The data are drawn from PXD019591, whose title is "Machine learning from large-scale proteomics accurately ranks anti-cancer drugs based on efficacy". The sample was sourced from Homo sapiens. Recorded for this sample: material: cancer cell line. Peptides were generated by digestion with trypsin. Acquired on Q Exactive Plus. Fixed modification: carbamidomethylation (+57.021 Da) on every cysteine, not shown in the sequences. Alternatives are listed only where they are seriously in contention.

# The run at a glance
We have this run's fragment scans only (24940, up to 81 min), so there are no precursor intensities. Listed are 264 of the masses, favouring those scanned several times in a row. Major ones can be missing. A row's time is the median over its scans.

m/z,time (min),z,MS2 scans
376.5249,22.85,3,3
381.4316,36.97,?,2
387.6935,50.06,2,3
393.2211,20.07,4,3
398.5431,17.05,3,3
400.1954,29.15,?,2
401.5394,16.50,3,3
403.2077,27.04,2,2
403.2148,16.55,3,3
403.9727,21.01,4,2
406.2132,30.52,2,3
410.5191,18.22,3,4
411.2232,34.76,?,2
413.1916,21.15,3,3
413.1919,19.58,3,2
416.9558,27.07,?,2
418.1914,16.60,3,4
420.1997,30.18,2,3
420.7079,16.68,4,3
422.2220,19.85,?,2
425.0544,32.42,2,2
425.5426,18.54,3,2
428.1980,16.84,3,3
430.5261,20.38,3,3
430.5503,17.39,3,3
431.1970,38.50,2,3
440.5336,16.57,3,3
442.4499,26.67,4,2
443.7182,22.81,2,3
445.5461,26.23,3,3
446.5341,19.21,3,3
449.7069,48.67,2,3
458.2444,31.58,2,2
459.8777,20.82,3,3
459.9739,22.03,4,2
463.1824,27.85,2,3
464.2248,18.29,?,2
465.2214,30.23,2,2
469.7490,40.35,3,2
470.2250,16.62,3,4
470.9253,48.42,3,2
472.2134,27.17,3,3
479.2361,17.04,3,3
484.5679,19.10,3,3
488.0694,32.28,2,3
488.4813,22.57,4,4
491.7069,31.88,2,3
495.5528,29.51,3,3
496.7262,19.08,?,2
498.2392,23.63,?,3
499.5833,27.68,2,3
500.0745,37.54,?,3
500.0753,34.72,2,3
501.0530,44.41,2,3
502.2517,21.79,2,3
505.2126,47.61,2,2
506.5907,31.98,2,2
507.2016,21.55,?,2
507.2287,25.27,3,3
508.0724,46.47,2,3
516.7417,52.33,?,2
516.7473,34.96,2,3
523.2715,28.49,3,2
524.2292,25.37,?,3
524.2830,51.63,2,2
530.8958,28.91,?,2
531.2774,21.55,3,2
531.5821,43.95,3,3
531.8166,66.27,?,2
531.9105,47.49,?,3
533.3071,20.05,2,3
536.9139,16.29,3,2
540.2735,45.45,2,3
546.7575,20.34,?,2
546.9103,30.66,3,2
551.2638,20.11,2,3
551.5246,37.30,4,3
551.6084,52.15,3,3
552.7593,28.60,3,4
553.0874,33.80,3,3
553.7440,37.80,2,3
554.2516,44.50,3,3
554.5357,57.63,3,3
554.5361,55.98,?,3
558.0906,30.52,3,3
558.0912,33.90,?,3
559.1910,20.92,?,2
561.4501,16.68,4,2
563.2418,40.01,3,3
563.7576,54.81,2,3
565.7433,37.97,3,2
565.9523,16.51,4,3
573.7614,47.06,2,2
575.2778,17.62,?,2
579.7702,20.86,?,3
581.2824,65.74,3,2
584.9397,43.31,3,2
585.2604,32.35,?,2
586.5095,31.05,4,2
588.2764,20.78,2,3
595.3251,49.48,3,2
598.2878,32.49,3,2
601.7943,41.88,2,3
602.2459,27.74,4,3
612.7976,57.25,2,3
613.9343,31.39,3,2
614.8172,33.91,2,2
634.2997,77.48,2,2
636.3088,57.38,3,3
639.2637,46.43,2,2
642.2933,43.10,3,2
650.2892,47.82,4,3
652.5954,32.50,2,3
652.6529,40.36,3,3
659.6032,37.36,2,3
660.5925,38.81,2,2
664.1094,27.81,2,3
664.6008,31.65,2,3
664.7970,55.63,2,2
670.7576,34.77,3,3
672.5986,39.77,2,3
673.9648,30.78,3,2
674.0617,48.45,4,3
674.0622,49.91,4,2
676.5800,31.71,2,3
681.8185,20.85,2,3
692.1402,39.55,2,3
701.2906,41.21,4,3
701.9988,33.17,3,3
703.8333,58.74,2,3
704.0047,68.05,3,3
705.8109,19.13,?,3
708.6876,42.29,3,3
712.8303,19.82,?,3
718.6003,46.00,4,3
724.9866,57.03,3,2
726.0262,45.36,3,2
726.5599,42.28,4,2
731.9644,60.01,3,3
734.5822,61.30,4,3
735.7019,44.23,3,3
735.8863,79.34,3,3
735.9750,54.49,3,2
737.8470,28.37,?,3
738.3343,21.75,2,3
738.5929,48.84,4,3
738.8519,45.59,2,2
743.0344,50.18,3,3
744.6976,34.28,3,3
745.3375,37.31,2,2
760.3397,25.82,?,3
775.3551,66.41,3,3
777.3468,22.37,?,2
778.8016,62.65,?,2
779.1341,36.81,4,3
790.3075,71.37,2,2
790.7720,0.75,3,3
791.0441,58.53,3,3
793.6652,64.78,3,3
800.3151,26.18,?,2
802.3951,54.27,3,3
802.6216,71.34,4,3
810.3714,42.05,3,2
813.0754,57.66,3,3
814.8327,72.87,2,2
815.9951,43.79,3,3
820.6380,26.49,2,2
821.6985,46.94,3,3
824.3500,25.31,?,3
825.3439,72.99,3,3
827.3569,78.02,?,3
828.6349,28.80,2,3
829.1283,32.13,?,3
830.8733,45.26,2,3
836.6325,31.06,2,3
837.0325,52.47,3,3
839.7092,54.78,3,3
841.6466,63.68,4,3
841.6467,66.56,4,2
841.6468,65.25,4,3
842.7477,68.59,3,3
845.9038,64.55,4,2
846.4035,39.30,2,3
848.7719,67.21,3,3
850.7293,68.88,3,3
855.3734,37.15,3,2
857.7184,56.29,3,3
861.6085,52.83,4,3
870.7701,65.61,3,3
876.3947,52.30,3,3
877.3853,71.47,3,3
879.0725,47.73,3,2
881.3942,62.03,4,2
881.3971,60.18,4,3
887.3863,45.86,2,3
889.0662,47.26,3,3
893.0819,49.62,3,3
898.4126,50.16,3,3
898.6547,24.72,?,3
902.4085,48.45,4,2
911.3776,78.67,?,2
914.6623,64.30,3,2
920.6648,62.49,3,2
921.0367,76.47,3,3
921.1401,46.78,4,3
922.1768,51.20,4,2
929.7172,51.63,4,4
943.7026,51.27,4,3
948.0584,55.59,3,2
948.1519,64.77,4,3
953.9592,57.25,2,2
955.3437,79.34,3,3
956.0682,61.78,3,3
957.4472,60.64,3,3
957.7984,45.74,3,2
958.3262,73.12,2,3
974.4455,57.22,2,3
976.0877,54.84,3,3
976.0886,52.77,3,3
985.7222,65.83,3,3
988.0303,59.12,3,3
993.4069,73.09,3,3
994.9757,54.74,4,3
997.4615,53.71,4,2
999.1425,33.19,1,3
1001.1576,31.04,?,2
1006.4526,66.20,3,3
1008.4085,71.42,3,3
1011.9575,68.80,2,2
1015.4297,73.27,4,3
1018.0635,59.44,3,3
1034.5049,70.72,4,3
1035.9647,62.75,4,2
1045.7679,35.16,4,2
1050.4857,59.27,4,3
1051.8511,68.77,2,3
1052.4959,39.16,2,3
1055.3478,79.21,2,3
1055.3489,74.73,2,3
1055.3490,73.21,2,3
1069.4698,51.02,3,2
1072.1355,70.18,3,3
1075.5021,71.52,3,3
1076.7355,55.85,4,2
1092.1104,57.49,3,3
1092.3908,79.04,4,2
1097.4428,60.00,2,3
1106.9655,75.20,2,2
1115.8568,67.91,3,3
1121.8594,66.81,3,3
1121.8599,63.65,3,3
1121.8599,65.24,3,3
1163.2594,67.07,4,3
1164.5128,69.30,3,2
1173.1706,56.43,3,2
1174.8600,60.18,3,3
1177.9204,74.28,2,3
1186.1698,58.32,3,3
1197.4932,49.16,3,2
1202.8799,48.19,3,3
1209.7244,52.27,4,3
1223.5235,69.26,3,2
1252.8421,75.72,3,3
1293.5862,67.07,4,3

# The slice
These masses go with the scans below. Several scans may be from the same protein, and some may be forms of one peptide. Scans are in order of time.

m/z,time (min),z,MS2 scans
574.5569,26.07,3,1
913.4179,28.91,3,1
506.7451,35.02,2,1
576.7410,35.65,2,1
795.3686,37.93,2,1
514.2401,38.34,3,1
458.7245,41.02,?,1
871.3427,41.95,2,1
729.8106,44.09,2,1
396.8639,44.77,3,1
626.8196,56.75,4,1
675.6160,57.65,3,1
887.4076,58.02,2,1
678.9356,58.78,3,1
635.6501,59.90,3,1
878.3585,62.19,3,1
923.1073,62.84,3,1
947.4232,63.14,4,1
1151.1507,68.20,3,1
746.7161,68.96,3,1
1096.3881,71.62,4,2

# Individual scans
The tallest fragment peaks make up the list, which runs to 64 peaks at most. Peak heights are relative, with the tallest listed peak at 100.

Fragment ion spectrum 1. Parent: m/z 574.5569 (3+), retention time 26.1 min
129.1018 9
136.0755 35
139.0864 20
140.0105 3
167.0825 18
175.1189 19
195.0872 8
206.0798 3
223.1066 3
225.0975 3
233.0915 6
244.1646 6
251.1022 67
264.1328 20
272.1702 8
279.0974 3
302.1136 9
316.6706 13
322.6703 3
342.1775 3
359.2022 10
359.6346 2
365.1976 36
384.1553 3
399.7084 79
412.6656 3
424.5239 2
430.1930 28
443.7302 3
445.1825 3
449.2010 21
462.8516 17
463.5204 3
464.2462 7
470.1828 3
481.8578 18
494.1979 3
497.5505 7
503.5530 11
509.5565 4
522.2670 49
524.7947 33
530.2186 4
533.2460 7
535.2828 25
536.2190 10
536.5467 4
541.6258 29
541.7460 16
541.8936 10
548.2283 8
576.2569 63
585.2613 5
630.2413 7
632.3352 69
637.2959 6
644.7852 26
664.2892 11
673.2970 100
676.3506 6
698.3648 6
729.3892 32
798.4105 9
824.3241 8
Annotation: 175.1189 [y1] | 359.2022 [y3] | 522.2670 [y4] | 637.2959 [y5] | 541.7460 [y9 2+] | 462.8516 [y11 3+] | 481.8578 [y12 3+] | 279.0974 [b2] | 342.1775 [y3-NH3] | 576.2569 [y10-H3PO4 2+] | 644.7852 [y11-H3PO4 2+] | 673.2970 [y12-H3PO4 2+] | 494.1979 [b9-H3PO4 2+] | 251.1022 [a2] | 541.8936 [precursor-H3PO4 3+] | 136.0755 [immonium Y]
Proposed sequence: DYGHS(ph)SSRDDYPSR [good]
Protein: RNA-binding motif protein, X chromosome (RBMX, P38159) (or a close relative)

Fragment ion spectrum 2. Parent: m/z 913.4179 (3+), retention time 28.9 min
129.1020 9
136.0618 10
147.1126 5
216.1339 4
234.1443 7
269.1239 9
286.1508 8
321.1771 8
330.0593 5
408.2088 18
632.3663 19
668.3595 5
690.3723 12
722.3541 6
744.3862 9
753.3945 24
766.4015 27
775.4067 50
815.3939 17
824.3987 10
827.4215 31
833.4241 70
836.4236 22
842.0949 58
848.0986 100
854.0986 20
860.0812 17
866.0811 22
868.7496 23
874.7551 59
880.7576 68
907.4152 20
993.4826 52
Annotation: 147.1126 [y1] | 234.1443 [y2] | 321.1771 [y3] | 408.2088 [y4] | 993.4826 [y11] | 286.1508 [b2] | 129.1020 [y1-H2O] | 216.1339 [y2-H2O] | 269.1239 [b2-NH3] | 690.3723 [b12-H3PO4 2+] | 824.3987 [b14-H3PO4 2+] | 880.7576 [precursor-H3PO4 3+] | 907.4152 [precursor-H2O 3+]
Proposed sequence: ERPVQS(ph)LKTSRDTS(ph)PSSGSAVSSSK [tentative] or ERPVQSLKTS(ph)RDTS(ph)PSSGSAVSSSK [speculative] or ERPVQSLKT(ph)SRDTS(ph)PSSGSAVSSSK [speculative]
The doubt is over which residue is modified.
Protein: Periphilin-1 (PPHLN1, Q8NEY8), if the peptide is right

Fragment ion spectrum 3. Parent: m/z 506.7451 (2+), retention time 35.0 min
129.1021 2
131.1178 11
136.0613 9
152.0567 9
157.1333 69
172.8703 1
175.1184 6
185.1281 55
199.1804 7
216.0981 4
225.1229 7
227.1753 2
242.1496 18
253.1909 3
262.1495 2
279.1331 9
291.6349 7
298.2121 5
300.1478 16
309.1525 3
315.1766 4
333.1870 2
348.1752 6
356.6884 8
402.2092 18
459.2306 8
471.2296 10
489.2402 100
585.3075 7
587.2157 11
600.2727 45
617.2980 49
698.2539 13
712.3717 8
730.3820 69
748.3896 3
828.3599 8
Annotation: 175.1184 [y1] | 262.1495 [y2] | 333.1870 [y3] | 587.2157 [y5] | 828.3599 [y7] | 471.2296 [y8 2+] | 185.1281 [b2] | 298.2121 [b3] | 315.1766 [y3-H2O] | 402.2092 [y4-H3PO4] | 489.2402 [y5-H3PO4] | 617.2980 [y6-H3PO4] | 698.2539 [y6-NH3] | 309.1525 [y6-H3PO4 2+] | 730.3820 [y7-H3PO4] | 157.1333 [a2] | 199.1804 [internal-LL-CO] | 216.0981 [internal-QS] | 227.1753 [internal-LL] | 242.1496 [internal-LQ]
Proposed sequence: ALLQSS(ph)ASR [good] or ALLQS(ph)SASR [speculative]
The doubt is over which residue is modified.
Protein: Proliferation-associated protein 2G4 (PA2G4, Q9UQ80)

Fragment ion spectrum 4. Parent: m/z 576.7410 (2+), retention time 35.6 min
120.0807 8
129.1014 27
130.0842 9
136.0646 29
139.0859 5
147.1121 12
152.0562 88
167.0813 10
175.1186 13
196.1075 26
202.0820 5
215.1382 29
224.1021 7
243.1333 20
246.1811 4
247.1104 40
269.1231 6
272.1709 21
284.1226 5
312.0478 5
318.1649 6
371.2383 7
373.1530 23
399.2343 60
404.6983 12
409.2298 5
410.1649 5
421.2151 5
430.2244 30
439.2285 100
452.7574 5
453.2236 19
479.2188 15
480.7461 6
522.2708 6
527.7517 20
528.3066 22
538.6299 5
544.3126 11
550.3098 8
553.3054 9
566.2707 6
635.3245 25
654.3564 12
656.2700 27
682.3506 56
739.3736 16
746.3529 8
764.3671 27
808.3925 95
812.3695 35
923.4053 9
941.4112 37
Annotation: 247.1104 [y2] | 243.1333 [b2] | 399.2343 [b3] | 553.3054 [b5] | 682.3506 [b6] | 739.3736 [b7] | 373.1530 [y4-H3PO4] | 656.2700 [y7-H3PO4] | 812.3695 [y8-H3PO4] | 941.4112 [y9-H3PO4] | 808.3925 [b8-H3PO4] | 404.6983 [b8-H3PO4 2+] | 453.2236 [b9-H3PO4 2+] | 215.1382 [a2] | 371.2383 [a3] | 654.3564 [a6] | 527.7517 [precursor-H3PO4 2+] | 284.1226 [internal-PGE]
Proposed sequence: IERPGEGS(ph)PM [firm]
Protein: E3 ubiquitin-protein ligase UHRF1 (UHRF1, Q96T88)

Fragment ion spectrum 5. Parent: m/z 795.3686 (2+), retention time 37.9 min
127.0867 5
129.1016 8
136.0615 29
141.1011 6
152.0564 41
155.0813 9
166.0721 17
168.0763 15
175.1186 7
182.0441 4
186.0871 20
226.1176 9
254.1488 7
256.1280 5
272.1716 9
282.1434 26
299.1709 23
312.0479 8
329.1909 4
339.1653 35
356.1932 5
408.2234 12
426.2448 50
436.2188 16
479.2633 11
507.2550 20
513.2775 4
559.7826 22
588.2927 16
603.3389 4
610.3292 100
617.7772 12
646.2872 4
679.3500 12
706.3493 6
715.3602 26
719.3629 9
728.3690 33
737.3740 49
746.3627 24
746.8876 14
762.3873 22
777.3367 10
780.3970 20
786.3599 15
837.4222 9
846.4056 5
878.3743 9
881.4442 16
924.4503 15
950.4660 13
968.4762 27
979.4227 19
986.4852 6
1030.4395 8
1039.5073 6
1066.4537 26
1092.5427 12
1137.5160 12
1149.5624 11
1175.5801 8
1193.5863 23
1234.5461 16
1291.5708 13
Annotation: 175.1186 [y1] | 272.1716 [y2] | 329.1909 [y3] | 426.2448 [y4] | 513.2775 [y5] | 610.3292 [y6] | 777.3367 [y7] | 878.3743 [y8] | 979.4227 [y9] | 1066.4537 [y10] | 1234.5461 [y12] | 617.7772 [y12 2+] | 1291.5708 [y13] | 646.2872 [y13 2+] | 186.0871 [b2] | 299.1709 [b3] | 356.1932 [b4] | 679.3500 [y7-H3PO4] | 780.3970 [y8-H3PO4] | 881.4442 [y9-H3PO4] | 968.4762 [y10-H3PO4] | 1039.5073 [y11-H3PO4] | 1193.5863 [y13-H3PO4] | 168.0763 [b2-H2O] | 282.1434 [b3-NH3] | 339.1653 [b4-NH3] | 436.2188 [b5-NH3] | 507.2550 [b6-NH3] | 786.3599 [precursor-H2O 2+] | 127.0867 [internal-GP-CO] | 155.0813 [internal-GP] | 226.1176 [internal-GPA] | 256.1280 [internal-PAS]
Proposed sequence: QGLGPASTTS(ph)PSPGPR [firm]
Protein: Rho GTPase-activating protein 4 (ARHGAP4, P98171)

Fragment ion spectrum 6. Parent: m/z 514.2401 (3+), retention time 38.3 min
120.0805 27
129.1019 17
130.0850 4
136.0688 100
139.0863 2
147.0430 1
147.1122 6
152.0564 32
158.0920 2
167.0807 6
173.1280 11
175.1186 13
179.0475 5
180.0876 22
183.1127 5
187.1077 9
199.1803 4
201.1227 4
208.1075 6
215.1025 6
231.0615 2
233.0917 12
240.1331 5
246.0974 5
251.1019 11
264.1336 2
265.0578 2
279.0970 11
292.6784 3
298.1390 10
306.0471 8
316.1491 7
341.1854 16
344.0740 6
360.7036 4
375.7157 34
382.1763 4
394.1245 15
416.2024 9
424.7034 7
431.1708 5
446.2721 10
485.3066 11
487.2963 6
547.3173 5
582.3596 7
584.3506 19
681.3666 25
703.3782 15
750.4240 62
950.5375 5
Annotation: 175.1186 [y1] | 487.2963 [y4] | 584.3506 [y5] | 292.6784 [y5 2+] | 424.7034 [y7 2+] | 279.0970 [b2] | 394.1245 [b3] | 158.0920 [y1-NH3] | 750.4240 [y7-H3PO4] | 375.7157 [y7-H3PO4 2+] | 950.5375 [y9-H3PO4] | 251.1019 [a2] | 298.1390 [internal-DVT-H2O] | 316.1491 [internal-DVT]
Proposed sequence: YDDVTVPS(ph)PPSKR [firm]
Protein: RNA N(6)-adenosine-methyltransferase METTL16 (METTL16, Q86W50)

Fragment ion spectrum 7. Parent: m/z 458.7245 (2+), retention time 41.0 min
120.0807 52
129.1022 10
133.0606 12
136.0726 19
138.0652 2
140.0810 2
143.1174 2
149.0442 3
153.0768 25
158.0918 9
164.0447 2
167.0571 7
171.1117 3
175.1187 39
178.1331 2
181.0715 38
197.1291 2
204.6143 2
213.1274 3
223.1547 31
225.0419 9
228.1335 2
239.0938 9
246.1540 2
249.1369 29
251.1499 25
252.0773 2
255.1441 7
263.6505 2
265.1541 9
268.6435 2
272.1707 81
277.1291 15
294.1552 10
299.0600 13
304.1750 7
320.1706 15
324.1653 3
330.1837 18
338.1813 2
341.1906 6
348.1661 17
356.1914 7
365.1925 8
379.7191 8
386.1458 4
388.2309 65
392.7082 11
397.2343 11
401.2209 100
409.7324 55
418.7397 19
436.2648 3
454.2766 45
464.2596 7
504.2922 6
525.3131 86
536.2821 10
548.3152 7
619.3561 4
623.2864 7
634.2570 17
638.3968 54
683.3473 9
Annotation: 175.1187 [y1] | 272.1707 [y2] | 251.1499 [b2] | 365.1925 [b3] | 158.0918 [y1-NH3] | 255.1441 [y2-NH3] | 454.2766 [y4-H3PO4] | 348.1661 [b3-NH3] | 223.1547 [a2] | 409.7324 [precursor-H3PO4 2+]
Proposed sequence: HLNS(ph)LPR [good]
Protein: Centrosomal protein of 152 kDa (CEP152, O94986) (or a close relative)

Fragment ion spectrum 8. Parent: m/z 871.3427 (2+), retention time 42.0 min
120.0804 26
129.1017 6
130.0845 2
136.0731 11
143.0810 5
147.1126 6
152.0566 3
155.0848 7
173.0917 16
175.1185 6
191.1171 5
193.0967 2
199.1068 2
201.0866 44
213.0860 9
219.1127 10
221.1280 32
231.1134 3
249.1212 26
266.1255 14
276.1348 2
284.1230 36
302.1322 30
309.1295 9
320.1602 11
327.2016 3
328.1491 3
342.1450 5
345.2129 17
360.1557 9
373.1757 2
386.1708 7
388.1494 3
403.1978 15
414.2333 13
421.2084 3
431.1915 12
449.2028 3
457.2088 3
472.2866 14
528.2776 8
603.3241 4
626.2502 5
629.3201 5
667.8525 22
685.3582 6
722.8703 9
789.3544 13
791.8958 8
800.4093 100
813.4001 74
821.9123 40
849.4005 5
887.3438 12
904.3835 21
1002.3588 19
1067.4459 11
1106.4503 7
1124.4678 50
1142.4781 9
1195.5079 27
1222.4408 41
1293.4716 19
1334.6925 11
Annotation: 147.1126 [y1] | 345.2129 [y3] | 626.2502 [y5] | 1002.3588 [y8] | 1222.4408 [y10] | 1293.4716 [y11] | 201.0866 [b2] | 302.1322 [b3] | 449.2028 [b4] | 129.1017 [y1-H2O] | 130.0845 [y1-NH3] | 327.2016 [y3-H2O] | 414.2333 [y4-H3PO4] | 528.2776 [y5-H3PO4] | 629.3201 [y6-H3PO4] | 789.3544 [y7-H3PO4] | 904.3835 [y8-H3PO4] | 1067.4459 [y9-H3PO4] | 1124.4678 [y10-H3PO4] | 1195.5079 [y11-H3PO4] | 284.1230 [b3-H2O] | 431.1915 [b4-H2O] | 173.0917 [a2] | 421.2084 [a4] | 191.1171 [internal-FA-CO] | 199.1068 [internal-PT] | 219.1127 [internal-FA] | 221.1280 [internal-TF-CO] | 231.1134 [internal-TF-H2O] | 249.1212 [internal-TF] | 276.1348 [internal-FAG] | 320.1602 [internal-TFA] | 120.0804 [immonium F] | 136.0731 [immonium Y]
Proposed sequence: AETFAGYDCTNS(ph)PTK [firm]
Protein: Rho guanine nucleotide exchange factor 18 (ARHGEF18, Q6ZSZ5)

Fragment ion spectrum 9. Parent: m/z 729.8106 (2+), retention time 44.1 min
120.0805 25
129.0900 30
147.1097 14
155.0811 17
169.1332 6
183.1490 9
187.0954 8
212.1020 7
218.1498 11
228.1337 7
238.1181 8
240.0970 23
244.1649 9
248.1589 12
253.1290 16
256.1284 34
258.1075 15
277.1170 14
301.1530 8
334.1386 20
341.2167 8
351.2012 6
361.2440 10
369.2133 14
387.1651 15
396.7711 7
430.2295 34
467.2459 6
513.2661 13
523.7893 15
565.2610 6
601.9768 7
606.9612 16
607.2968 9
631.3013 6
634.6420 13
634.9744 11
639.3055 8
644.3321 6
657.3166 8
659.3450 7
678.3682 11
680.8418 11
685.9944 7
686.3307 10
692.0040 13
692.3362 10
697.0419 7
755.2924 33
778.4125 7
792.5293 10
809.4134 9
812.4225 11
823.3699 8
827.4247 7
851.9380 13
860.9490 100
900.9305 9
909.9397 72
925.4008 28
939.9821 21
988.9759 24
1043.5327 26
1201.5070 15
Annotation: 218.1498 [y2] | 430.2295 [y4] | 755.2924 [y7] | 925.4008 [y9] | 1201.5070 [y11] | 258.1075 [b2] | 513.2661 [y5-H3PO4] | 657.3166 [y7-H3PO4] | 827.4247 [y9-H3PO4] | 240.0970 [b2-H2O] | 387.1651 [b3-H2O] | 228.1337 [internal-GLG] | 334.1386 [internal-FEG] | 120.0805 [immonium F]
Proposed sequence: EQFEGLGST(ph)PDAK [good] or EQFEGLGS(ph)TPDAK [speculative]
The doubt is over which residue is modified.
Protein: E3 ubiquitin-protein ligase RNF169 (RNF169, Q8NCN4)

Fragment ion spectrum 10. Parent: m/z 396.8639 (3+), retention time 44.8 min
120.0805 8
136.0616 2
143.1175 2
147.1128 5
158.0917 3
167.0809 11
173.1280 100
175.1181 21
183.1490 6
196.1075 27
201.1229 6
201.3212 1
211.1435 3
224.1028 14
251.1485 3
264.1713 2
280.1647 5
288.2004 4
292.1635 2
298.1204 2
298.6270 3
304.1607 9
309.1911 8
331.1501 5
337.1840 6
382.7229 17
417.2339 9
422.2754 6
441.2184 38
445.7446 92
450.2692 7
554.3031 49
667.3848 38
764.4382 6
Annotation: 175.1181 [y1] | 304.1607 [y2] | 441.2184 [y3] | 554.3031 [y4] | 667.3848 [y5] | 764.4382 [y6] | 382.7229 [y6 2+] | 201.1229 [b2] | 158.0917 [y1-NH3] | 417.2339 [y7-H3PO4 2+] | 445.7446 [y8-H3PO4 2+] | 173.1280 [a2] | 183.1490 [internal-PL-CO] | 211.1435 [internal-PL] | 251.1485 [internal-LH]
Proposed sequence: SLGS(ph)PLLHER [firm]
Protein: TRAF family member-associated NF-kappa-B activator (TANK, Q92844)

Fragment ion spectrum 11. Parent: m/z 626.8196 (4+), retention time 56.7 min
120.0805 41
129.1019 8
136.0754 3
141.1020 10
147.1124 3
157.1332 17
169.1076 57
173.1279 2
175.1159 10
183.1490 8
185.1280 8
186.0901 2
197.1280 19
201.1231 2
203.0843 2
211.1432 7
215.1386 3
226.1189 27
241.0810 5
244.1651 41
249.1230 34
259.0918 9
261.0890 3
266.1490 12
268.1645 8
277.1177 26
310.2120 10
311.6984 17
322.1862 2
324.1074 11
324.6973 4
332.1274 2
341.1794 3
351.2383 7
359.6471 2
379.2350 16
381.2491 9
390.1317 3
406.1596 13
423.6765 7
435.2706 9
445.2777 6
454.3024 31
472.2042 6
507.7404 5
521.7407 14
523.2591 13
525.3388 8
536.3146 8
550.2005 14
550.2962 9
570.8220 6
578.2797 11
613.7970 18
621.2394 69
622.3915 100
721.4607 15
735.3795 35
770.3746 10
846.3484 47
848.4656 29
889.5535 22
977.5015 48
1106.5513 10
Annotation: 147.1124 [y1] | 244.1651 [y2] | 454.3024 [y4] | 525.3388 [y5] | 622.3915 [y6] | 311.6984 [y6 2+] | 721.4607 [y7] | 889.5535 [y9] | 445.2777 [y9 2+] | 324.1074 [b2] | 550.2005 [b4] | 621.2394 [b5] | 359.6471 [b6 2+] | 846.3484 [b7] | 423.6765 [b7 2+] | 472.2042 [b8 2+] | 521.7407 [b9 2+] | 578.2797 [b10 2+] | 613.7970 [b11 2+] | 129.1019 [y1-H2O] | 523.2591 [b5-H3PO4] | 157.1332 [internal-IA-CO] | 183.1490 [internal-PL-CO] | 185.1280 [internal-IA] | 197.1280 [internal-PV] | 203.0843 [internal-AM] | 211.1432 [internal-PL] | 226.1189 [internal-PQ] | 241.0810 [internal-EE-H2O] | 259.0918 [internal-EE] | 261.0890 [internal-ME] | 266.1490 [internal-PAP] | 268.1645 [internal-PAV] | 310.2120 [internal-PVI] | 332.1274 [internal-AME] | 379.2350 [internal-PAPL] | 381.2491 [internal-PVIA] | 390.1317 [internal-MEE]
Proposed sequence: RS(ph)PEAPQPVIAMEEPAVPAPLPK [firm]
Protein: Hematopoietic lineage cell-specific protein (HCLS1, P14317)
Probably co-isolated: FEELNADLFR (2+), giving 277.1177 [b2] | 322.1862 [y2] | 406.1596 [b3] | 435.2706 [y3] | 550.2962 [y4] | 735.3795 [y6] | 848.4656 [y7] | 977.5015 [y8] | 1106.5513 [y9]

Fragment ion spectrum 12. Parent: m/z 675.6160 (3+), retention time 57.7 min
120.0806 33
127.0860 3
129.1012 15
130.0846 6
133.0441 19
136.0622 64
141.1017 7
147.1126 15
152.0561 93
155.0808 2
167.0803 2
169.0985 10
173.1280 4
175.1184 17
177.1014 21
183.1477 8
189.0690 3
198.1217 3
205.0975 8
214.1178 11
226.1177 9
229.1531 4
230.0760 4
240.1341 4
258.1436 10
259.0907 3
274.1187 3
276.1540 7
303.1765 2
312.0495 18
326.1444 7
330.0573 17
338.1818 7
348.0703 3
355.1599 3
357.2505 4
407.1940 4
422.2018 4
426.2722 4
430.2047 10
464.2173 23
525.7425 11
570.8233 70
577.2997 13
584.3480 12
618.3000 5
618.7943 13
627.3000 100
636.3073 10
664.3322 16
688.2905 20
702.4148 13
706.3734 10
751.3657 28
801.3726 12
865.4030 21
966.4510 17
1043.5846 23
Annotation: 147.1126 [y1] | 276.1540 [y2] | 407.1940 [y3] | 464.2173 [y4] | 577.2997 [y5] | 664.3322 [y6] | 751.3657 [y7] | 865.4030 [y8] | 966.4510 [y9] | 205.0975 [b2] | 129.1012 [y1-H2O] | 130.0846 [y1-NH3] | 258.1436 [y2-H2O] | 430.2047 [b5-H3PO4] | 688.2905 [b7-H3PO4] | 801.3726 [b8-H3PO4] | 177.1014 [a2] | 120.0806 [immonium F] | 133.0441 [immonium C(cam)]
Proposed sequence: GFGS(ph)VEELCTNSSLGMEK [firm]
Protein: DNA excision repair protein ERCC-6-like (ERCC6L, Q2NKX8)

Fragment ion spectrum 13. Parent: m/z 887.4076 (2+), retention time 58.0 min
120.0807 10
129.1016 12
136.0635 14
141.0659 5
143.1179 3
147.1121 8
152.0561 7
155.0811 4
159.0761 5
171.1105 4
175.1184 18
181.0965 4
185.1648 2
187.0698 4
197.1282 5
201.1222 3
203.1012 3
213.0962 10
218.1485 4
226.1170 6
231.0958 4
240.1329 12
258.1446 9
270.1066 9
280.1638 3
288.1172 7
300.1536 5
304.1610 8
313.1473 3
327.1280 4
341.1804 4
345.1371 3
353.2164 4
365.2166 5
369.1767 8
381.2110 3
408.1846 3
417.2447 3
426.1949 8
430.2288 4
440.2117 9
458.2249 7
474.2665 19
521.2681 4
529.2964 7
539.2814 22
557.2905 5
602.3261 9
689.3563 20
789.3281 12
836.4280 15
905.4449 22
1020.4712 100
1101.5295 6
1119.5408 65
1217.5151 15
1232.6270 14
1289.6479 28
Annotation: 175.1184 [y1] | 304.1610 [y2] | 417.2447 [y3] | 474.2665 [y4] | 602.3261 [y5] | 689.3563 [y6] | 836.4280 [y7] | 1217.5151 [y10] | 258.1446 [b3] | 557.2905 [b6] | 905.4449 [y8-H3PO4] | 1020.4712 [y9-H3PO4] | 1119.5408 [y10-H3PO4] | 1232.6270 [y11-H3PO4] | 1289.6479 [y12-H3PO4] | 240.1329 [b3-H2O] | 369.1767 [b4-H2O] | 426.1949 [b5-H2O] | 539.2814 [b6-H2O] | 129.1016 [a2] | 529.2964 [a6] | 141.0659 [internal-GT-H2O] | 143.1179 [internal-GL-CO] | 159.0761 [internal-GT] | 171.1105 [internal-GL] | 187.0698 [internal-EG] | 203.1012 [internal-TE-CO] | 231.0958 [internal-TE] | 270.1066 [internal-GTE-H2O] | 288.1172 [internal-GTE] | 300.1536 [internal-EGL] | 345.1371 [internal-GTEG] | 120.0807 [immonium F]
Proposed sequence: VGTEGLVDS(ph)FSQGLER [firm]
Protein: Serine/threonine-protein phosphatase 6 regulatory subunit 2 (PPP6R2, O75170)

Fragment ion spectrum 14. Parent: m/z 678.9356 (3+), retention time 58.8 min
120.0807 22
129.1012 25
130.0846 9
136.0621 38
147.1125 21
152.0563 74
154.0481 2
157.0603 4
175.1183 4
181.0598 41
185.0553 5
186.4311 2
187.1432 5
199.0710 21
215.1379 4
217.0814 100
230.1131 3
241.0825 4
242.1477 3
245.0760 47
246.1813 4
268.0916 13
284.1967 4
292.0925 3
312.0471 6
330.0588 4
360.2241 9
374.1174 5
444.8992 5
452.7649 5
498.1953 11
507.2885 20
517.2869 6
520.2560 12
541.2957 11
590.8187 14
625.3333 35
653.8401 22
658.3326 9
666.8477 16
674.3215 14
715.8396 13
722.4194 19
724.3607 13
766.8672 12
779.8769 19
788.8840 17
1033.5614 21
Annotation: 147.1125 [y1] | 246.1813 [y2] | 360.2241 [y3] | 507.2885 [y4] | 722.4194 [y6] | 245.0760 [b2] | 374.1174 [b3] | 129.1012 [y1-H2O] | 130.0846 [y1-NH3] | 452.7649 [y8-H3PO4 2+] | 1033.5614 [y9-H3PO4] | 517.2869 [y9-H3PO4 2+] | 590.8187 [y10-H3PO4 2+] | 674.3215 [y11-H3PO4 2+] | 217.0814 [a2] | 120.0807 [immonium F]
Proposed sequence: DEEDTS(ph)FES(ph)LSKFNVK [good] or DEEDT(ph)SFES(ph)LSKFNVK [speculative]
The doubt is over which residue is modified.
Protein: TRAF family member-associated NF-kappa-B activator (TANK, Q92844)

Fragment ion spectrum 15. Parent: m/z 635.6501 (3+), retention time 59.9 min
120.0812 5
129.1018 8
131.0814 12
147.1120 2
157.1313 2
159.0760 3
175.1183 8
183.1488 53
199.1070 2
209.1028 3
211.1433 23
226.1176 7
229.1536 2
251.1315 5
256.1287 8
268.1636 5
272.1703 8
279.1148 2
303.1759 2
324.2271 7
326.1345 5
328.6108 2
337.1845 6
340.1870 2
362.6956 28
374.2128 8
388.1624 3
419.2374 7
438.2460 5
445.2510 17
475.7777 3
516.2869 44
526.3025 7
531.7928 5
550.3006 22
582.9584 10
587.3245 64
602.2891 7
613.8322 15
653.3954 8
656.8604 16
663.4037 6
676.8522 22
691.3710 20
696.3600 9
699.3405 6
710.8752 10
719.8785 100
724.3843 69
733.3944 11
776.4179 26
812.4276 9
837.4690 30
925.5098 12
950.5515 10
Annotation: 175.1183 [y1] | 303.1759 [y3] | 374.2128 [y4] | 445.2510 [y5] | 516.2869 [y6] | 587.3245 [y7] | 724.3843 [y8] | 362.6956 [y8 2+] | 837.4690 [y9] | 419.2374 [y9 2+] | 950.5515 [y10] | 475.7777 [y10 2+] | 526.3025 [y11 2+] | 656.8604 [y14 2+] | 582.9584 [y18 3+] | 159.0760 [b2] | 256.1287 [b3] | 691.3710 [y15-H3PO4 2+] | 719.8785 [y16-H3PO4 2+] | 776.4179 [y17-H3PO4 2+] | 131.0814 [a2] | 183.1488 [internal-PL-CO] | 209.1028 [internal-HA] | 211.1433 [internal-PL] | 268.1636 [internal-PLG] | 120.0812 [immonium F]
Proposed sequence: SAPLGS(ph)GGFTLLHAAAAAGR [firm]
Protein: tRNA endonuclease ANKZF1 (ANKZF1, Q9H8Y5)

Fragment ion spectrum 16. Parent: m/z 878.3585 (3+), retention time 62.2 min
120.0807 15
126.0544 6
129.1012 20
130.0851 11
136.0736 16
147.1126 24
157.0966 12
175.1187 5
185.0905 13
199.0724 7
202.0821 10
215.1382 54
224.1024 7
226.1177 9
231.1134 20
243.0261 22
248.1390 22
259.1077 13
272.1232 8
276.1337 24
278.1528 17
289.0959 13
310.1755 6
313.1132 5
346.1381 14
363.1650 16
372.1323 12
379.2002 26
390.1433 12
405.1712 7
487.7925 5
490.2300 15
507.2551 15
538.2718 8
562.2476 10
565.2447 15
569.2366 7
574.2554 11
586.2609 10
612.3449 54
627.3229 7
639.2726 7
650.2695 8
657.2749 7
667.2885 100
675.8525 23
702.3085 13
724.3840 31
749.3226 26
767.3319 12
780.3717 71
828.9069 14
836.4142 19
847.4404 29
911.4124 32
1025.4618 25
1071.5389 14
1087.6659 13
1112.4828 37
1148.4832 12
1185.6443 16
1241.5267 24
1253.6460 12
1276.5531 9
Annotation: 147.1126 [y1] | 278.1528 [y2] | 379.2002 [y3] | 507.2551 [y4] | 667.2885 [y5] | 780.3717 [y6] | 911.4124 [y7] | 1025.4618 [y8] | 1112.4828 [y9] | 1241.5267 [y10] | 276.1337 [b2] | 363.1650 [b3] | 767.3319 [b7] | 129.1012 [y1-H2O] | 130.0851 [y1-NH3] | 490.2300 [y4-NH3] | 259.1077 [b2-NH3] | 346.1381 [b3-NH3] | 586.2609 [b6-H2O] | 749.3226 [b7-H2O] | 248.1390 [a2] | 157.0966 [internal-SP-CO] | 185.0905 [internal-SP] | 202.0821 [internal-SN] | 272.1232 [internal-SPS] | 289.0959 [internal-CQ] | 372.1323 [internal-CQT-H2O] | 390.1433 [internal-CQT] | 120.0807 [immonium F] | 136.0736 [immonium Y]
Proposed sequence: QFSPSGYLS(ph)DTEESNMICQTMK [tentative] or QFSPSGYLSDT(ph)EESNMICQTMK [speculative] or QFSPS(ph)GYLSDTEESNMICQTMK [speculative]
The doubt is over which residue is modified.
Protein: Centrosomal protein of 152 kDa (CEP152, O94986)

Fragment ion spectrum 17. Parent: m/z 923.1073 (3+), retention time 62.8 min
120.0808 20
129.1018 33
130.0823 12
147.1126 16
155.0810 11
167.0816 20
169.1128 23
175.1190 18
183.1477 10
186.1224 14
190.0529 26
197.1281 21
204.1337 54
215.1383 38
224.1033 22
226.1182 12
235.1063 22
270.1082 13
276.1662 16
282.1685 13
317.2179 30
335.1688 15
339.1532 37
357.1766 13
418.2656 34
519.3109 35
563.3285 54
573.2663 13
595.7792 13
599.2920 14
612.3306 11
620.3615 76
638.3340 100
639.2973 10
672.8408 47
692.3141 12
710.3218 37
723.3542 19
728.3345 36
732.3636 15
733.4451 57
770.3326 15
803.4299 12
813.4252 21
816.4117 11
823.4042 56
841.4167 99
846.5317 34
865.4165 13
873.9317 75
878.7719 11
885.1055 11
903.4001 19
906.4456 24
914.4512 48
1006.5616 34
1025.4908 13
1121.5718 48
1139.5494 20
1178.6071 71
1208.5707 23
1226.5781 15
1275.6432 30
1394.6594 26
Annotation: 147.1126 [y1] | 204.1337 [y2] | 317.2179 [y3] | 418.2656 [y4] | 519.3109 [y5] | 620.3615 [y6] | 733.4451 [y7] | 846.5317 [y8] | 1006.5616 [y9] | 1178.6071 [y11] | 638.3340 [y12 2+] | 357.1766 [b3] | 728.3345 [b6] | 841.4167 [b7] | 1139.5494 [b10] | 1226.5781 [b11] | 129.1018 [y1-H2O] | 186.1224 [y2-H2O] | 672.8408 [y13-H3PO4 2+] | 573.2663 [b5-H2O] | 710.3218 [b6-H2O] | 823.4042 [b7-H2O] | 1208.5707 [b11-H2O] | 1394.6594 [b13-H3PO4] | 215.1383 [a2] | 813.4252 [a7] | 155.0810 [internal-PG] | 235.1063 [internal-FS] | 270.1082 [internal-PGD] | 120.0808 [immonium F]
Proposed sequence: ELNFSHLPSNSVS(ph)PGDCLLTTTLGK [firm]
Protein: RecQ-like DNA helicase BLM (BLM, P54132)

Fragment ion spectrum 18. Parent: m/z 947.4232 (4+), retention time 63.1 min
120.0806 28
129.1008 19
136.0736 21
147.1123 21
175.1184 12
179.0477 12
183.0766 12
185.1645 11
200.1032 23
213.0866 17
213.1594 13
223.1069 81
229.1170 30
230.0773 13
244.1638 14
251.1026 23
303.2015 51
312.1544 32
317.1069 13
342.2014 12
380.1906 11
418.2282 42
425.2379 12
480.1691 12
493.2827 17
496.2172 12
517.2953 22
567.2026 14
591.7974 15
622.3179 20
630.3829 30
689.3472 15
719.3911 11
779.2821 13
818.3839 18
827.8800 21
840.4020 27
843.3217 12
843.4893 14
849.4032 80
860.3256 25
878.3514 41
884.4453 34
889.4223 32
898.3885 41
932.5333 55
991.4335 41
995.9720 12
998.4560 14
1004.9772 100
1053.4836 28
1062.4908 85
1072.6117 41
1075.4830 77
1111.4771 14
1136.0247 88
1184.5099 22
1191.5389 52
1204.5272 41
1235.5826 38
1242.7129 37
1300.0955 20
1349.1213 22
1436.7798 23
Annotation: 147.1123 [y1] | 303.2015 [y3] | 418.2282 [y4] | 517.2953 [y5] | 630.3829 [y6] | 843.4893 [y8] | 1242.7129 [y12] | 1436.7798 [y14] | 884.4453 [y17 2+] | 1111.4771 [y21 2+] | 251.1026 [b2] | 480.1691 [b4] | 567.2026 [b5] | 779.2821 [b7] | 878.3514 [b8] | 991.4335 [b9] | 129.1008 [y1-H2O] | 1004.9772 [y20-H3PO4 2+] | 1062.4908 [y21-H3PO4 2+] | 1136.0247 [y22-H3PO4 2+] | 1235.5826 [y24-H3PO4 2+] | 1300.0955 [y25-H3PO4 2+] | 223.1069 [a2] | 185.1645 [internal-VI-CO] | 200.1032 [internal-AQ] | 213.0866 [internal-PD] | 213.1594 [internal-VI] | 229.1170 [internal-VE] | 230.0773 [internal-ND] | 312.1544 [internal-PDV] | 317.1069 [internal-NDS] | 342.2014 [internal-IVE] | 425.2379 [internal-PDVI] | 120.0806 [immonium F] | 136.0736 [immonium Y]
Proposed sequence: SYNDSPDVIVEAQFDGS(ph)DSEDGHGITQNVLVDGVK [good] or SYNDSPDVIVEAQFDGSDS(ph)EDGHGITQNVLVDGVK [speculative]
The doubt is over which residue is modified.
Protein: DIS3-like exonuclease 2 (DIS3L2, Q8IYB7)

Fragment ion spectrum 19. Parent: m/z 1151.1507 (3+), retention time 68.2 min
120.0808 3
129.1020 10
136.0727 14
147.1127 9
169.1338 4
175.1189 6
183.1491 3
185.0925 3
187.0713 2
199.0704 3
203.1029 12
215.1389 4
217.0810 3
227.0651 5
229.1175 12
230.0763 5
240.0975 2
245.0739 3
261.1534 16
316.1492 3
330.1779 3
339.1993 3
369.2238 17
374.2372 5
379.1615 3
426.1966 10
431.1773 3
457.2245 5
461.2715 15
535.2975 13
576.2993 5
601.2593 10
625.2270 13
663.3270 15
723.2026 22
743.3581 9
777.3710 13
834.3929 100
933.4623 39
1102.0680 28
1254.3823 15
Annotation: 147.1127 [y1] | 261.1534 [y2] | 374.2372 [y3] | 461.2715 [y4] | 576.2993 [y5] | 663.3270 [y6] | 777.3710 [y7] | 834.3929 [y8] | 933.4623 [y9] | 229.1175 [b2] | 457.2245 [b4] | 129.1020 [y1-H2O] | 185.0925 [internal-PS] | 217.0810 [internal-ED-CO] | 227.0651 [internal-ED-H2O] | 245.0739 [internal-ED] | 316.1492 [internal-LDS] | 431.1773 [internal-DLDS] | 120.0808 [immonium F]
Proposed sequence: LDLDSSTASFDPPSDMDS(ph)EAEDLVGNSDSLNK [speculative] or LDLDSSTAS(ph)FDPPSDMDSEAEDLVGNSDSLNK [speculative] or LDLDSS(ph)TASFDPPSDMDSEAEDLVGNSDSLNK [speculative] or LDLDSSTASFDPPS(ph)DMDSEAEDLVGNSDSLNK [speculative]
The doubt is over which residue is modified.
Protein: Golgin subfamily A member 4 (GOLGA4, Q13439), if the peptide is right

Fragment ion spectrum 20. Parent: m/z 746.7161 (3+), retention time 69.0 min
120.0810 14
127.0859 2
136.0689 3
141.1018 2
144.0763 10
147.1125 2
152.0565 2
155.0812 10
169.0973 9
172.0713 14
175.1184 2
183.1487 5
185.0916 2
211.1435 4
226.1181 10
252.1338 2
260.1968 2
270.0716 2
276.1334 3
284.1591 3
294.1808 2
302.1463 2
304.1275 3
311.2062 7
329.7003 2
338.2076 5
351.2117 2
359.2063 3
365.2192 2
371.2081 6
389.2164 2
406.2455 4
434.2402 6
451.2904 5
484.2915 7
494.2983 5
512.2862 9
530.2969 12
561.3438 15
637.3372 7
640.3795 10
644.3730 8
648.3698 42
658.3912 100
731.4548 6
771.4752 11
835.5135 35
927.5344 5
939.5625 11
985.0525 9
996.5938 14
Annotation: no assignments
Proposed sequence: unidentified

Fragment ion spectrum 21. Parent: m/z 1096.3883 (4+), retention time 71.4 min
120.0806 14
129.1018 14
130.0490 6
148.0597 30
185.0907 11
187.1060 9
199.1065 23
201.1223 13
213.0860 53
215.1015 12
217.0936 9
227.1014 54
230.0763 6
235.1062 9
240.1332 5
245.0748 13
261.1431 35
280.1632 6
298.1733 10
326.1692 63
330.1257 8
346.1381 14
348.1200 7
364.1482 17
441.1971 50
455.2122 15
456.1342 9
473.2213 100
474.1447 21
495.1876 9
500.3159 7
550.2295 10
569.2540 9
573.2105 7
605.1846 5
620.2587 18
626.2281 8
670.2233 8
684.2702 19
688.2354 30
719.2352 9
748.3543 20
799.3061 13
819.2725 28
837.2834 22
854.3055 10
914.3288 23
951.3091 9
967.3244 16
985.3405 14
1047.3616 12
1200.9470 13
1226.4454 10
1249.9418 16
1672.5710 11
Annotation: 148.0597 [y1] | 261.1431 [y2] | 473.2213 [y4] | 620.2587 [y5] | 748.3543 [y6] | 235.1062 [b2] | 364.1482 [b3] | 495.1876 [b4] | 626.2281 [b5] | 854.3055 [b7] | 1672.5710 [b15] | 130.0490 [y1-H2O] | 455.2122 [y4-H2O] | 217.0936 [b2-H2O] | 346.1381 [b3-H2O] | 837.2834 [b7-NH3] | 230.0763 [internal-GGD] | 326.1692 [internal-DLP] | 330.1257 [internal-DVD] | 348.1200 [internal-SEM] | 441.1971 [internal-PEVD] | 569.2540 [internal-PEVDGA] | 120.0806 [immonium F]
Proposed sequence: FSEMMNNMGGDEDVDLPEVDGADDDS(ph)QDS(ph)DDEKM(ox)PDLE [good]
Protein: Prostaglandin E synthase 3 (PTGES3, Q15185)

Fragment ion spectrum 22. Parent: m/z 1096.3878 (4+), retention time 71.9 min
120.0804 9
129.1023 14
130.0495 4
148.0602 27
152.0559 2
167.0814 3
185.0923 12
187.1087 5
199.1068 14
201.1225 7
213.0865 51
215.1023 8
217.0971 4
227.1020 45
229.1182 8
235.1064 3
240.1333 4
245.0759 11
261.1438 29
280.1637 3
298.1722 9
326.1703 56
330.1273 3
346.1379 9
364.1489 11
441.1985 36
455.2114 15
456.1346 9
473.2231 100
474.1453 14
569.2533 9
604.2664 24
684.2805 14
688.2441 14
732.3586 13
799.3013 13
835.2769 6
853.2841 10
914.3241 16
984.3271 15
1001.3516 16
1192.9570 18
Annotation: 148.0602 [y1] | 261.1438 [y2] | 473.2231 [y4] | 604.2664 [y5] | 732.3586 [y6] | 235.1064 [b2] | 364.1489 [b3] | 1001.3516 [b8] | 130.0495 [y1-H2O] | 455.2114 [y4-H2O] | 217.0971 [b2-H2O] | 346.1379 [b3-H2O] | 853.2841 [b7-NH3] | 984.3271 [b8-NH3] | 185.0923 [internal-PD-CO] | 187.1087 [internal-DV-CO] | 199.1068 [internal-PE-CO] | 201.1225 [internal-DL-CO] | 213.0865 [internal-PD] | 215.1023 [internal-DV] | 227.1020 [internal-PE] | 229.1182 [internal-DL] | 245.0759 [internal-DE] | 326.1703 [internal-DLP] | 330.1273 [internal-DVD] | 441.1985 [internal-PEVD] | 569.2533 [internal-PEVDGA] | 120.0804 [immonium F]
Proposed sequence: FSEMM(ox)NNMGGDEDVDLPEVDGADDDS(ph)QDS(ph)DDEKMPDLE [speculative] or FSEM(ox)MNNMGGDEDVDLPEVDGADDDS(ph)QDS(ph)DDEKMPDLE [speculative]
The doubt is over which residue is modified.
Protein: Prostaglandin E synthase 3 (PTGES3, Q15185), if the peptide is right

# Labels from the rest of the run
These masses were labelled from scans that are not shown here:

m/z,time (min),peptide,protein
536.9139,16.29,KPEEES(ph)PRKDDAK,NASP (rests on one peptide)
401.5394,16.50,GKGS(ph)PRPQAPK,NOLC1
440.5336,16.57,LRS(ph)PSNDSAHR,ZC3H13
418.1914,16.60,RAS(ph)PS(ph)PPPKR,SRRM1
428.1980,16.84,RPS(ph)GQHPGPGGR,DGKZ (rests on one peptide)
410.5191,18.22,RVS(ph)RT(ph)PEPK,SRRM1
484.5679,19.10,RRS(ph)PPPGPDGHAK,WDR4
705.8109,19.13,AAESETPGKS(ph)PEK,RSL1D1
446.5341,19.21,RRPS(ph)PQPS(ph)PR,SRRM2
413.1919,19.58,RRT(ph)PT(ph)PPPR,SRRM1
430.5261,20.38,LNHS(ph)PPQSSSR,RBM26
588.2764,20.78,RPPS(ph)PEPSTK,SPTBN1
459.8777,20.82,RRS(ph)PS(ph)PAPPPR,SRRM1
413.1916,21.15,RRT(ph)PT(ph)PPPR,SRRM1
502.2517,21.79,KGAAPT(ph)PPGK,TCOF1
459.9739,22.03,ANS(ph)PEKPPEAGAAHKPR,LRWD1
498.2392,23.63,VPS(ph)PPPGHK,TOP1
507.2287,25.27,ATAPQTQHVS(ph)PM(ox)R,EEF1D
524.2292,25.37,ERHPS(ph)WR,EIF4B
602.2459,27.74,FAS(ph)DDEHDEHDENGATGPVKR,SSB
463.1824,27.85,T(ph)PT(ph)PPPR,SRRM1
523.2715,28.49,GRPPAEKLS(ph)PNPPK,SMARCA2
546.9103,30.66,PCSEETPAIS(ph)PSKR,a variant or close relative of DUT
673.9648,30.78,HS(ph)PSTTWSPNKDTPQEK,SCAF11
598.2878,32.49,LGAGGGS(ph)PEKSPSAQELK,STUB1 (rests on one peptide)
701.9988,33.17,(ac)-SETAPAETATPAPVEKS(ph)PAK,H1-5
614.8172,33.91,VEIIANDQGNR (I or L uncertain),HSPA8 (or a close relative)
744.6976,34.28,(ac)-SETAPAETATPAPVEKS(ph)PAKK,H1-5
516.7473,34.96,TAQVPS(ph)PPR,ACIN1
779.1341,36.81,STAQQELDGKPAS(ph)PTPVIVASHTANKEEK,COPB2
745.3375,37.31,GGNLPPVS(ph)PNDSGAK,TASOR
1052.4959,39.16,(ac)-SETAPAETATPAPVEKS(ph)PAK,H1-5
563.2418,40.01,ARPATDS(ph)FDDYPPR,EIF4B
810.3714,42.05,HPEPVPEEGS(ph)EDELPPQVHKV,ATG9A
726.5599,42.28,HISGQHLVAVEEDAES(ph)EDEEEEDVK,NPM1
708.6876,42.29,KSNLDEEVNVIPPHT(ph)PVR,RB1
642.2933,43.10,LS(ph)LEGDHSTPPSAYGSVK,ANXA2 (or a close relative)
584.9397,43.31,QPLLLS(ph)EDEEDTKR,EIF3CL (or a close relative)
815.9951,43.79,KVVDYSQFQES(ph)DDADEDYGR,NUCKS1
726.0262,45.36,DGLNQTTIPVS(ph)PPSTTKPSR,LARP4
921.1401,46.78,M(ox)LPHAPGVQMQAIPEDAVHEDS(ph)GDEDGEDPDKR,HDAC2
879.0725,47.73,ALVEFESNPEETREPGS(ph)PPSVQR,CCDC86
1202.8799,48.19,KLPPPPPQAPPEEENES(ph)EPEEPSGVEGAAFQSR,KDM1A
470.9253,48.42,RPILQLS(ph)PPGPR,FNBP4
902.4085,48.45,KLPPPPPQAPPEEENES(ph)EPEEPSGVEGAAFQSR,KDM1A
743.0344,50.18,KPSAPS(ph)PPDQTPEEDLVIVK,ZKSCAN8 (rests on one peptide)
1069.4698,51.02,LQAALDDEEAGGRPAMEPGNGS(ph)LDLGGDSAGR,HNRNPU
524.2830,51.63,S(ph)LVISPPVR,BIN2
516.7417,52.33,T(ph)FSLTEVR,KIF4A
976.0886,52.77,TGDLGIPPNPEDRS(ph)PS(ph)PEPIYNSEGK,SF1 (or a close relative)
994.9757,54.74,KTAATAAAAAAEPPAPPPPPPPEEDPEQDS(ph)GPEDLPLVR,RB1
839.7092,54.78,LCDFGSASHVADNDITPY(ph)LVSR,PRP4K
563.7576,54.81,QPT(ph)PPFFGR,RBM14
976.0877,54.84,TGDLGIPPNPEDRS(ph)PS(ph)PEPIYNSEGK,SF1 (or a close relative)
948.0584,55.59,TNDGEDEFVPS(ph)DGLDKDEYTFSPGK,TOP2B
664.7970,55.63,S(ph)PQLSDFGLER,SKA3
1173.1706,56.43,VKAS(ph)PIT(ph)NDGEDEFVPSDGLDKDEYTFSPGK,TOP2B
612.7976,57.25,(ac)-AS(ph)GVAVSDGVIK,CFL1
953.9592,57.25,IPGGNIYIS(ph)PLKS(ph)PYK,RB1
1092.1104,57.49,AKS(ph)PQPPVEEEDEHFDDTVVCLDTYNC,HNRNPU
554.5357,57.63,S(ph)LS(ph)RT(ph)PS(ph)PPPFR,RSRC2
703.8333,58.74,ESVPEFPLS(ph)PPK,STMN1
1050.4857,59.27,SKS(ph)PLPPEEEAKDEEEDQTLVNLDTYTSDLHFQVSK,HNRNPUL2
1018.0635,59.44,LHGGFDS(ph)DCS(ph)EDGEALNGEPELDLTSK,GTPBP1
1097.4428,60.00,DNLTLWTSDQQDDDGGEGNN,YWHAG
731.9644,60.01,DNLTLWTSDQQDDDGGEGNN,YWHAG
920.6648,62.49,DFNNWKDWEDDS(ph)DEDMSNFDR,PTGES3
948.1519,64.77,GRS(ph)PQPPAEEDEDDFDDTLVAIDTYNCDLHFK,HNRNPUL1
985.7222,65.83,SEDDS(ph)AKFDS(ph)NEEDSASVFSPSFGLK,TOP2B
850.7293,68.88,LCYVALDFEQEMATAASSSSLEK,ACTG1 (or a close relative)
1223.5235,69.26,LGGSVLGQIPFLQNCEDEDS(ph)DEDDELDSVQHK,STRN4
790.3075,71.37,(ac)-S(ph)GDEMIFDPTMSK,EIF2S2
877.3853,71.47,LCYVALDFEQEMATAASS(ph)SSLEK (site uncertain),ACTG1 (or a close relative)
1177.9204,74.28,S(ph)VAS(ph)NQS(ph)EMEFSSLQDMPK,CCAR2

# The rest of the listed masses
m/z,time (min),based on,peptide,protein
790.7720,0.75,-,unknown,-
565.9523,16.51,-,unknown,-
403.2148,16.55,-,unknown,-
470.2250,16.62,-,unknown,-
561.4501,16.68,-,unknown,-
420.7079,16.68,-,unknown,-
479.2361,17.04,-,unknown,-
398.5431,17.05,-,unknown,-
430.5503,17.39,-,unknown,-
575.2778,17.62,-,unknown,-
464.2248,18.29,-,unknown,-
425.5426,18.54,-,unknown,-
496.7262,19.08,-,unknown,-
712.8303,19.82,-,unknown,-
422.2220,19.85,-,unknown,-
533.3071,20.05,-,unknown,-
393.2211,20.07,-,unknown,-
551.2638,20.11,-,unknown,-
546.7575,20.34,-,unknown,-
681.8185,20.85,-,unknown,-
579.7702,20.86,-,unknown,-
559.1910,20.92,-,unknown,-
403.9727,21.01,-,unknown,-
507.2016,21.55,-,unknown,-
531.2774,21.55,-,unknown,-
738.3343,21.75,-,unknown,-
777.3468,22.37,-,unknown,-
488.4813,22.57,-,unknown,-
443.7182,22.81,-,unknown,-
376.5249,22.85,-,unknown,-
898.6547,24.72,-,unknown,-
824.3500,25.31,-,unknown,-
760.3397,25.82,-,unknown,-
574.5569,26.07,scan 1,DYGHS(ph)SSRDDYPSR,RBMX (or a close relative)
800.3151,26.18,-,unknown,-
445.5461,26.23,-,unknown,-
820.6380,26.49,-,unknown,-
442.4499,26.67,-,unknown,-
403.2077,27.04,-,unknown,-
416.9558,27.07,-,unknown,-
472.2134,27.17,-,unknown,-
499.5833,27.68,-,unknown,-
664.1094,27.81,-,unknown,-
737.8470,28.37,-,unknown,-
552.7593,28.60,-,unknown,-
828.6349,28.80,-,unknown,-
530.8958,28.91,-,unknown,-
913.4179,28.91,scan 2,ERPVQS(ph)LKTSRDTS(ph)PSSGSAVSSSK (only a guess),"PPHLN1, if the peptide is right"
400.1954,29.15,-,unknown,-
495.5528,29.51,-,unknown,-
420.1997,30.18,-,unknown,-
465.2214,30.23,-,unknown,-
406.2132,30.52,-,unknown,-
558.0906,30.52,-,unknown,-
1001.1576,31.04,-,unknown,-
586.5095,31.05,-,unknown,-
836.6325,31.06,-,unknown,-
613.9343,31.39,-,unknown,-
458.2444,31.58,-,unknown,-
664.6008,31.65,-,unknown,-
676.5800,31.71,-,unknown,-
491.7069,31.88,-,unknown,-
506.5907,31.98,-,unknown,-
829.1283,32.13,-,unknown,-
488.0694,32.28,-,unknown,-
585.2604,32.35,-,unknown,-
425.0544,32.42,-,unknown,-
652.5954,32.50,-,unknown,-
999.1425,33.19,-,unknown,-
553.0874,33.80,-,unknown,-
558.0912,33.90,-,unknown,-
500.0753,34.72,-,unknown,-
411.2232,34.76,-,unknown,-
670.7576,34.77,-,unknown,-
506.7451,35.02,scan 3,ALLQSS(ph)ASR (site uncertain),PA2G4
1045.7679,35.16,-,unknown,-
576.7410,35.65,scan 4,IERPGEGS(ph)PM,UHRF1
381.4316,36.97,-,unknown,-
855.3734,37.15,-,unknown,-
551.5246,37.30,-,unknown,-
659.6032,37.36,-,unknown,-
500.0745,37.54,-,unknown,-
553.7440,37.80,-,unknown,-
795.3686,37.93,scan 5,QGLGPASTTS(ph)PSPGPR,ARHGAP4
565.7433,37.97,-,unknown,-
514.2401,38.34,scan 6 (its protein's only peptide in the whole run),YDDVTVPS(ph)PPSKR,METTL16 (rests on one peptide)
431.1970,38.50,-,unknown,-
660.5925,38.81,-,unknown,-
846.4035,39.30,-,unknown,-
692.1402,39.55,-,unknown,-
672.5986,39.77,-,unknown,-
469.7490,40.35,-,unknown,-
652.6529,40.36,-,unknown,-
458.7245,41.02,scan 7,HLNS(ph)LPR,CEP152 (or a close relative)
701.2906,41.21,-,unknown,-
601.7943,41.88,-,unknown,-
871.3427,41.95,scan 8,AETFAGYDCTNS(ph)PTK,ARHGEF18
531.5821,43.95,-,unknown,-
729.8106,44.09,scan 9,EQFEGLGST(ph)PDAK (site uncertain),RNF169
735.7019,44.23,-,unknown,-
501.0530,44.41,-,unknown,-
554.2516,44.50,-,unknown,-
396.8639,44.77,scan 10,SLGS(ph)PLLHER,TANK
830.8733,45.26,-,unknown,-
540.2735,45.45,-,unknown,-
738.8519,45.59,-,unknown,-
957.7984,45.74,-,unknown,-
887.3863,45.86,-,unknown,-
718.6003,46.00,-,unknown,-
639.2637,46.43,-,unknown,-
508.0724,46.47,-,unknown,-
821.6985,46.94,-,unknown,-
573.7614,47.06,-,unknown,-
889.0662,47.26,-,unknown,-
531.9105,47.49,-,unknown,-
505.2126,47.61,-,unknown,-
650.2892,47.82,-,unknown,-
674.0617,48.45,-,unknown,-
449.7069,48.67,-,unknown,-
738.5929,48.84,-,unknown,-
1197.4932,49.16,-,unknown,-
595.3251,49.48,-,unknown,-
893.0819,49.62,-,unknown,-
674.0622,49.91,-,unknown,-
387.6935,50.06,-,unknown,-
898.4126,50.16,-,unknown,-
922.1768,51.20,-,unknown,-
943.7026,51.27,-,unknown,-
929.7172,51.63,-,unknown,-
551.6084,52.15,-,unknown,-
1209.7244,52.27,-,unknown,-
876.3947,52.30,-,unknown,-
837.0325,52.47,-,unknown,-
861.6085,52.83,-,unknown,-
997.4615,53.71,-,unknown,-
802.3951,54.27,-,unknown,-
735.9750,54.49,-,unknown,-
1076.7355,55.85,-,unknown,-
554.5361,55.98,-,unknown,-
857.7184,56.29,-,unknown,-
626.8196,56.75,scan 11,RS(ph)PEAPQPVIAMEEPAVPAPLPK,HCLS1
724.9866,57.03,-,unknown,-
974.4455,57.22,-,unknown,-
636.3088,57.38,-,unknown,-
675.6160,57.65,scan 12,GFGS(ph)VEELCTNSSLGMEK,ERCC6L
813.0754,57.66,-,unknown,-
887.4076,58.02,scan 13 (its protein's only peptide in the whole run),VGTEGLVDS(ph)FSQGLER,PPP6R2 (rests on one peptide)
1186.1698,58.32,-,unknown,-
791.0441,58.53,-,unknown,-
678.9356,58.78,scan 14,DEEDTS(ph)FES(ph)LSKFNVK (site uncertain),TANK
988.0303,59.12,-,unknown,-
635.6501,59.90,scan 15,SAPLGS(ph)GGFTLLHAAAAAGR,ANKZF1
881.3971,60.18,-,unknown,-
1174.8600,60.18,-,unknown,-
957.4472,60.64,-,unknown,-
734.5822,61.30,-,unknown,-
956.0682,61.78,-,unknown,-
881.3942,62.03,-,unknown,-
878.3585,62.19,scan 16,QFSPSGYLS(ph)DTEESNMICQTMK (site uncertain),CEP152
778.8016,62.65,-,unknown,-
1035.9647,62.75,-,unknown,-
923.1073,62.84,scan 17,ELNFSHLPSNSVS(ph)PGDCLLTTTLGK,BLM
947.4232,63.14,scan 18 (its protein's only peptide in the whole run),SYNDSPDVIVEAQFDGS(ph)DSEDGHGITQNVLVDGVK (site uncertain),DIS3L2 (rests on one peptide)
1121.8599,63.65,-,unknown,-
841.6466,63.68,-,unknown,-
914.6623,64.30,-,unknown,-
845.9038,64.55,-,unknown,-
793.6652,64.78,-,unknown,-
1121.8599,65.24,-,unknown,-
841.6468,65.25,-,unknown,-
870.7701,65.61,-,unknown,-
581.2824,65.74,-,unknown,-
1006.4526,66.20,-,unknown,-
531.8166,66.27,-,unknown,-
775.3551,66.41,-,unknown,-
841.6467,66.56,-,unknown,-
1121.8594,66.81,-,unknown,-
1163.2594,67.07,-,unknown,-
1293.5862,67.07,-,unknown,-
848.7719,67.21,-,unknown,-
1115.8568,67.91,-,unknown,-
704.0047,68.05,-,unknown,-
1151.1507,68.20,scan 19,LDLDSSTASFDPPSDMDS(ph)EAEDLVGNSDSLNK (only a guess),"GOLGA4, if the peptide is right"
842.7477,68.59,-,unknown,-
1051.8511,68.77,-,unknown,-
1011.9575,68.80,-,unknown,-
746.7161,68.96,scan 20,unknown,-
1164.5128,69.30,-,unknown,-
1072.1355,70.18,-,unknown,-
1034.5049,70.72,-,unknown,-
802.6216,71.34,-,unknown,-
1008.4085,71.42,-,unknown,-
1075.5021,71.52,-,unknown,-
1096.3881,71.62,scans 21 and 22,FSEMMNNMGGDEDVDLPEVDGADDDS(ph)QDS(ph)DDEKM(ox)PDLE,PTGES3
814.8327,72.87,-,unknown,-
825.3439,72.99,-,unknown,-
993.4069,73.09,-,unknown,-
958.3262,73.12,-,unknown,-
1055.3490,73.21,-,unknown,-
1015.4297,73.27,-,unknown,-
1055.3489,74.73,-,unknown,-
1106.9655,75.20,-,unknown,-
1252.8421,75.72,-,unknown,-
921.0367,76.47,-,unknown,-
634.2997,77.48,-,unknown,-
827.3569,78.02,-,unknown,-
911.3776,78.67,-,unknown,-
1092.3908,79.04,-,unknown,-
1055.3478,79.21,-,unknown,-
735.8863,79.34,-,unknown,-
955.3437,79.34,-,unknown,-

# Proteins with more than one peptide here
- Scans 7 and 16: 2 peptides of Centrosomal protein of 152 kDa (CEP152, O94986). These scans cover residues 1452-1458 and 1610-1631 of its 1710 residues. 1 of the peptides could also come from a close relative.
- Scans 10 and 14: 2 peptides of TRAF family member-associated NF-kappa-B activator (TANK, Q92844). These scans cover residues 126-135 and 220-235 of its 425 residues.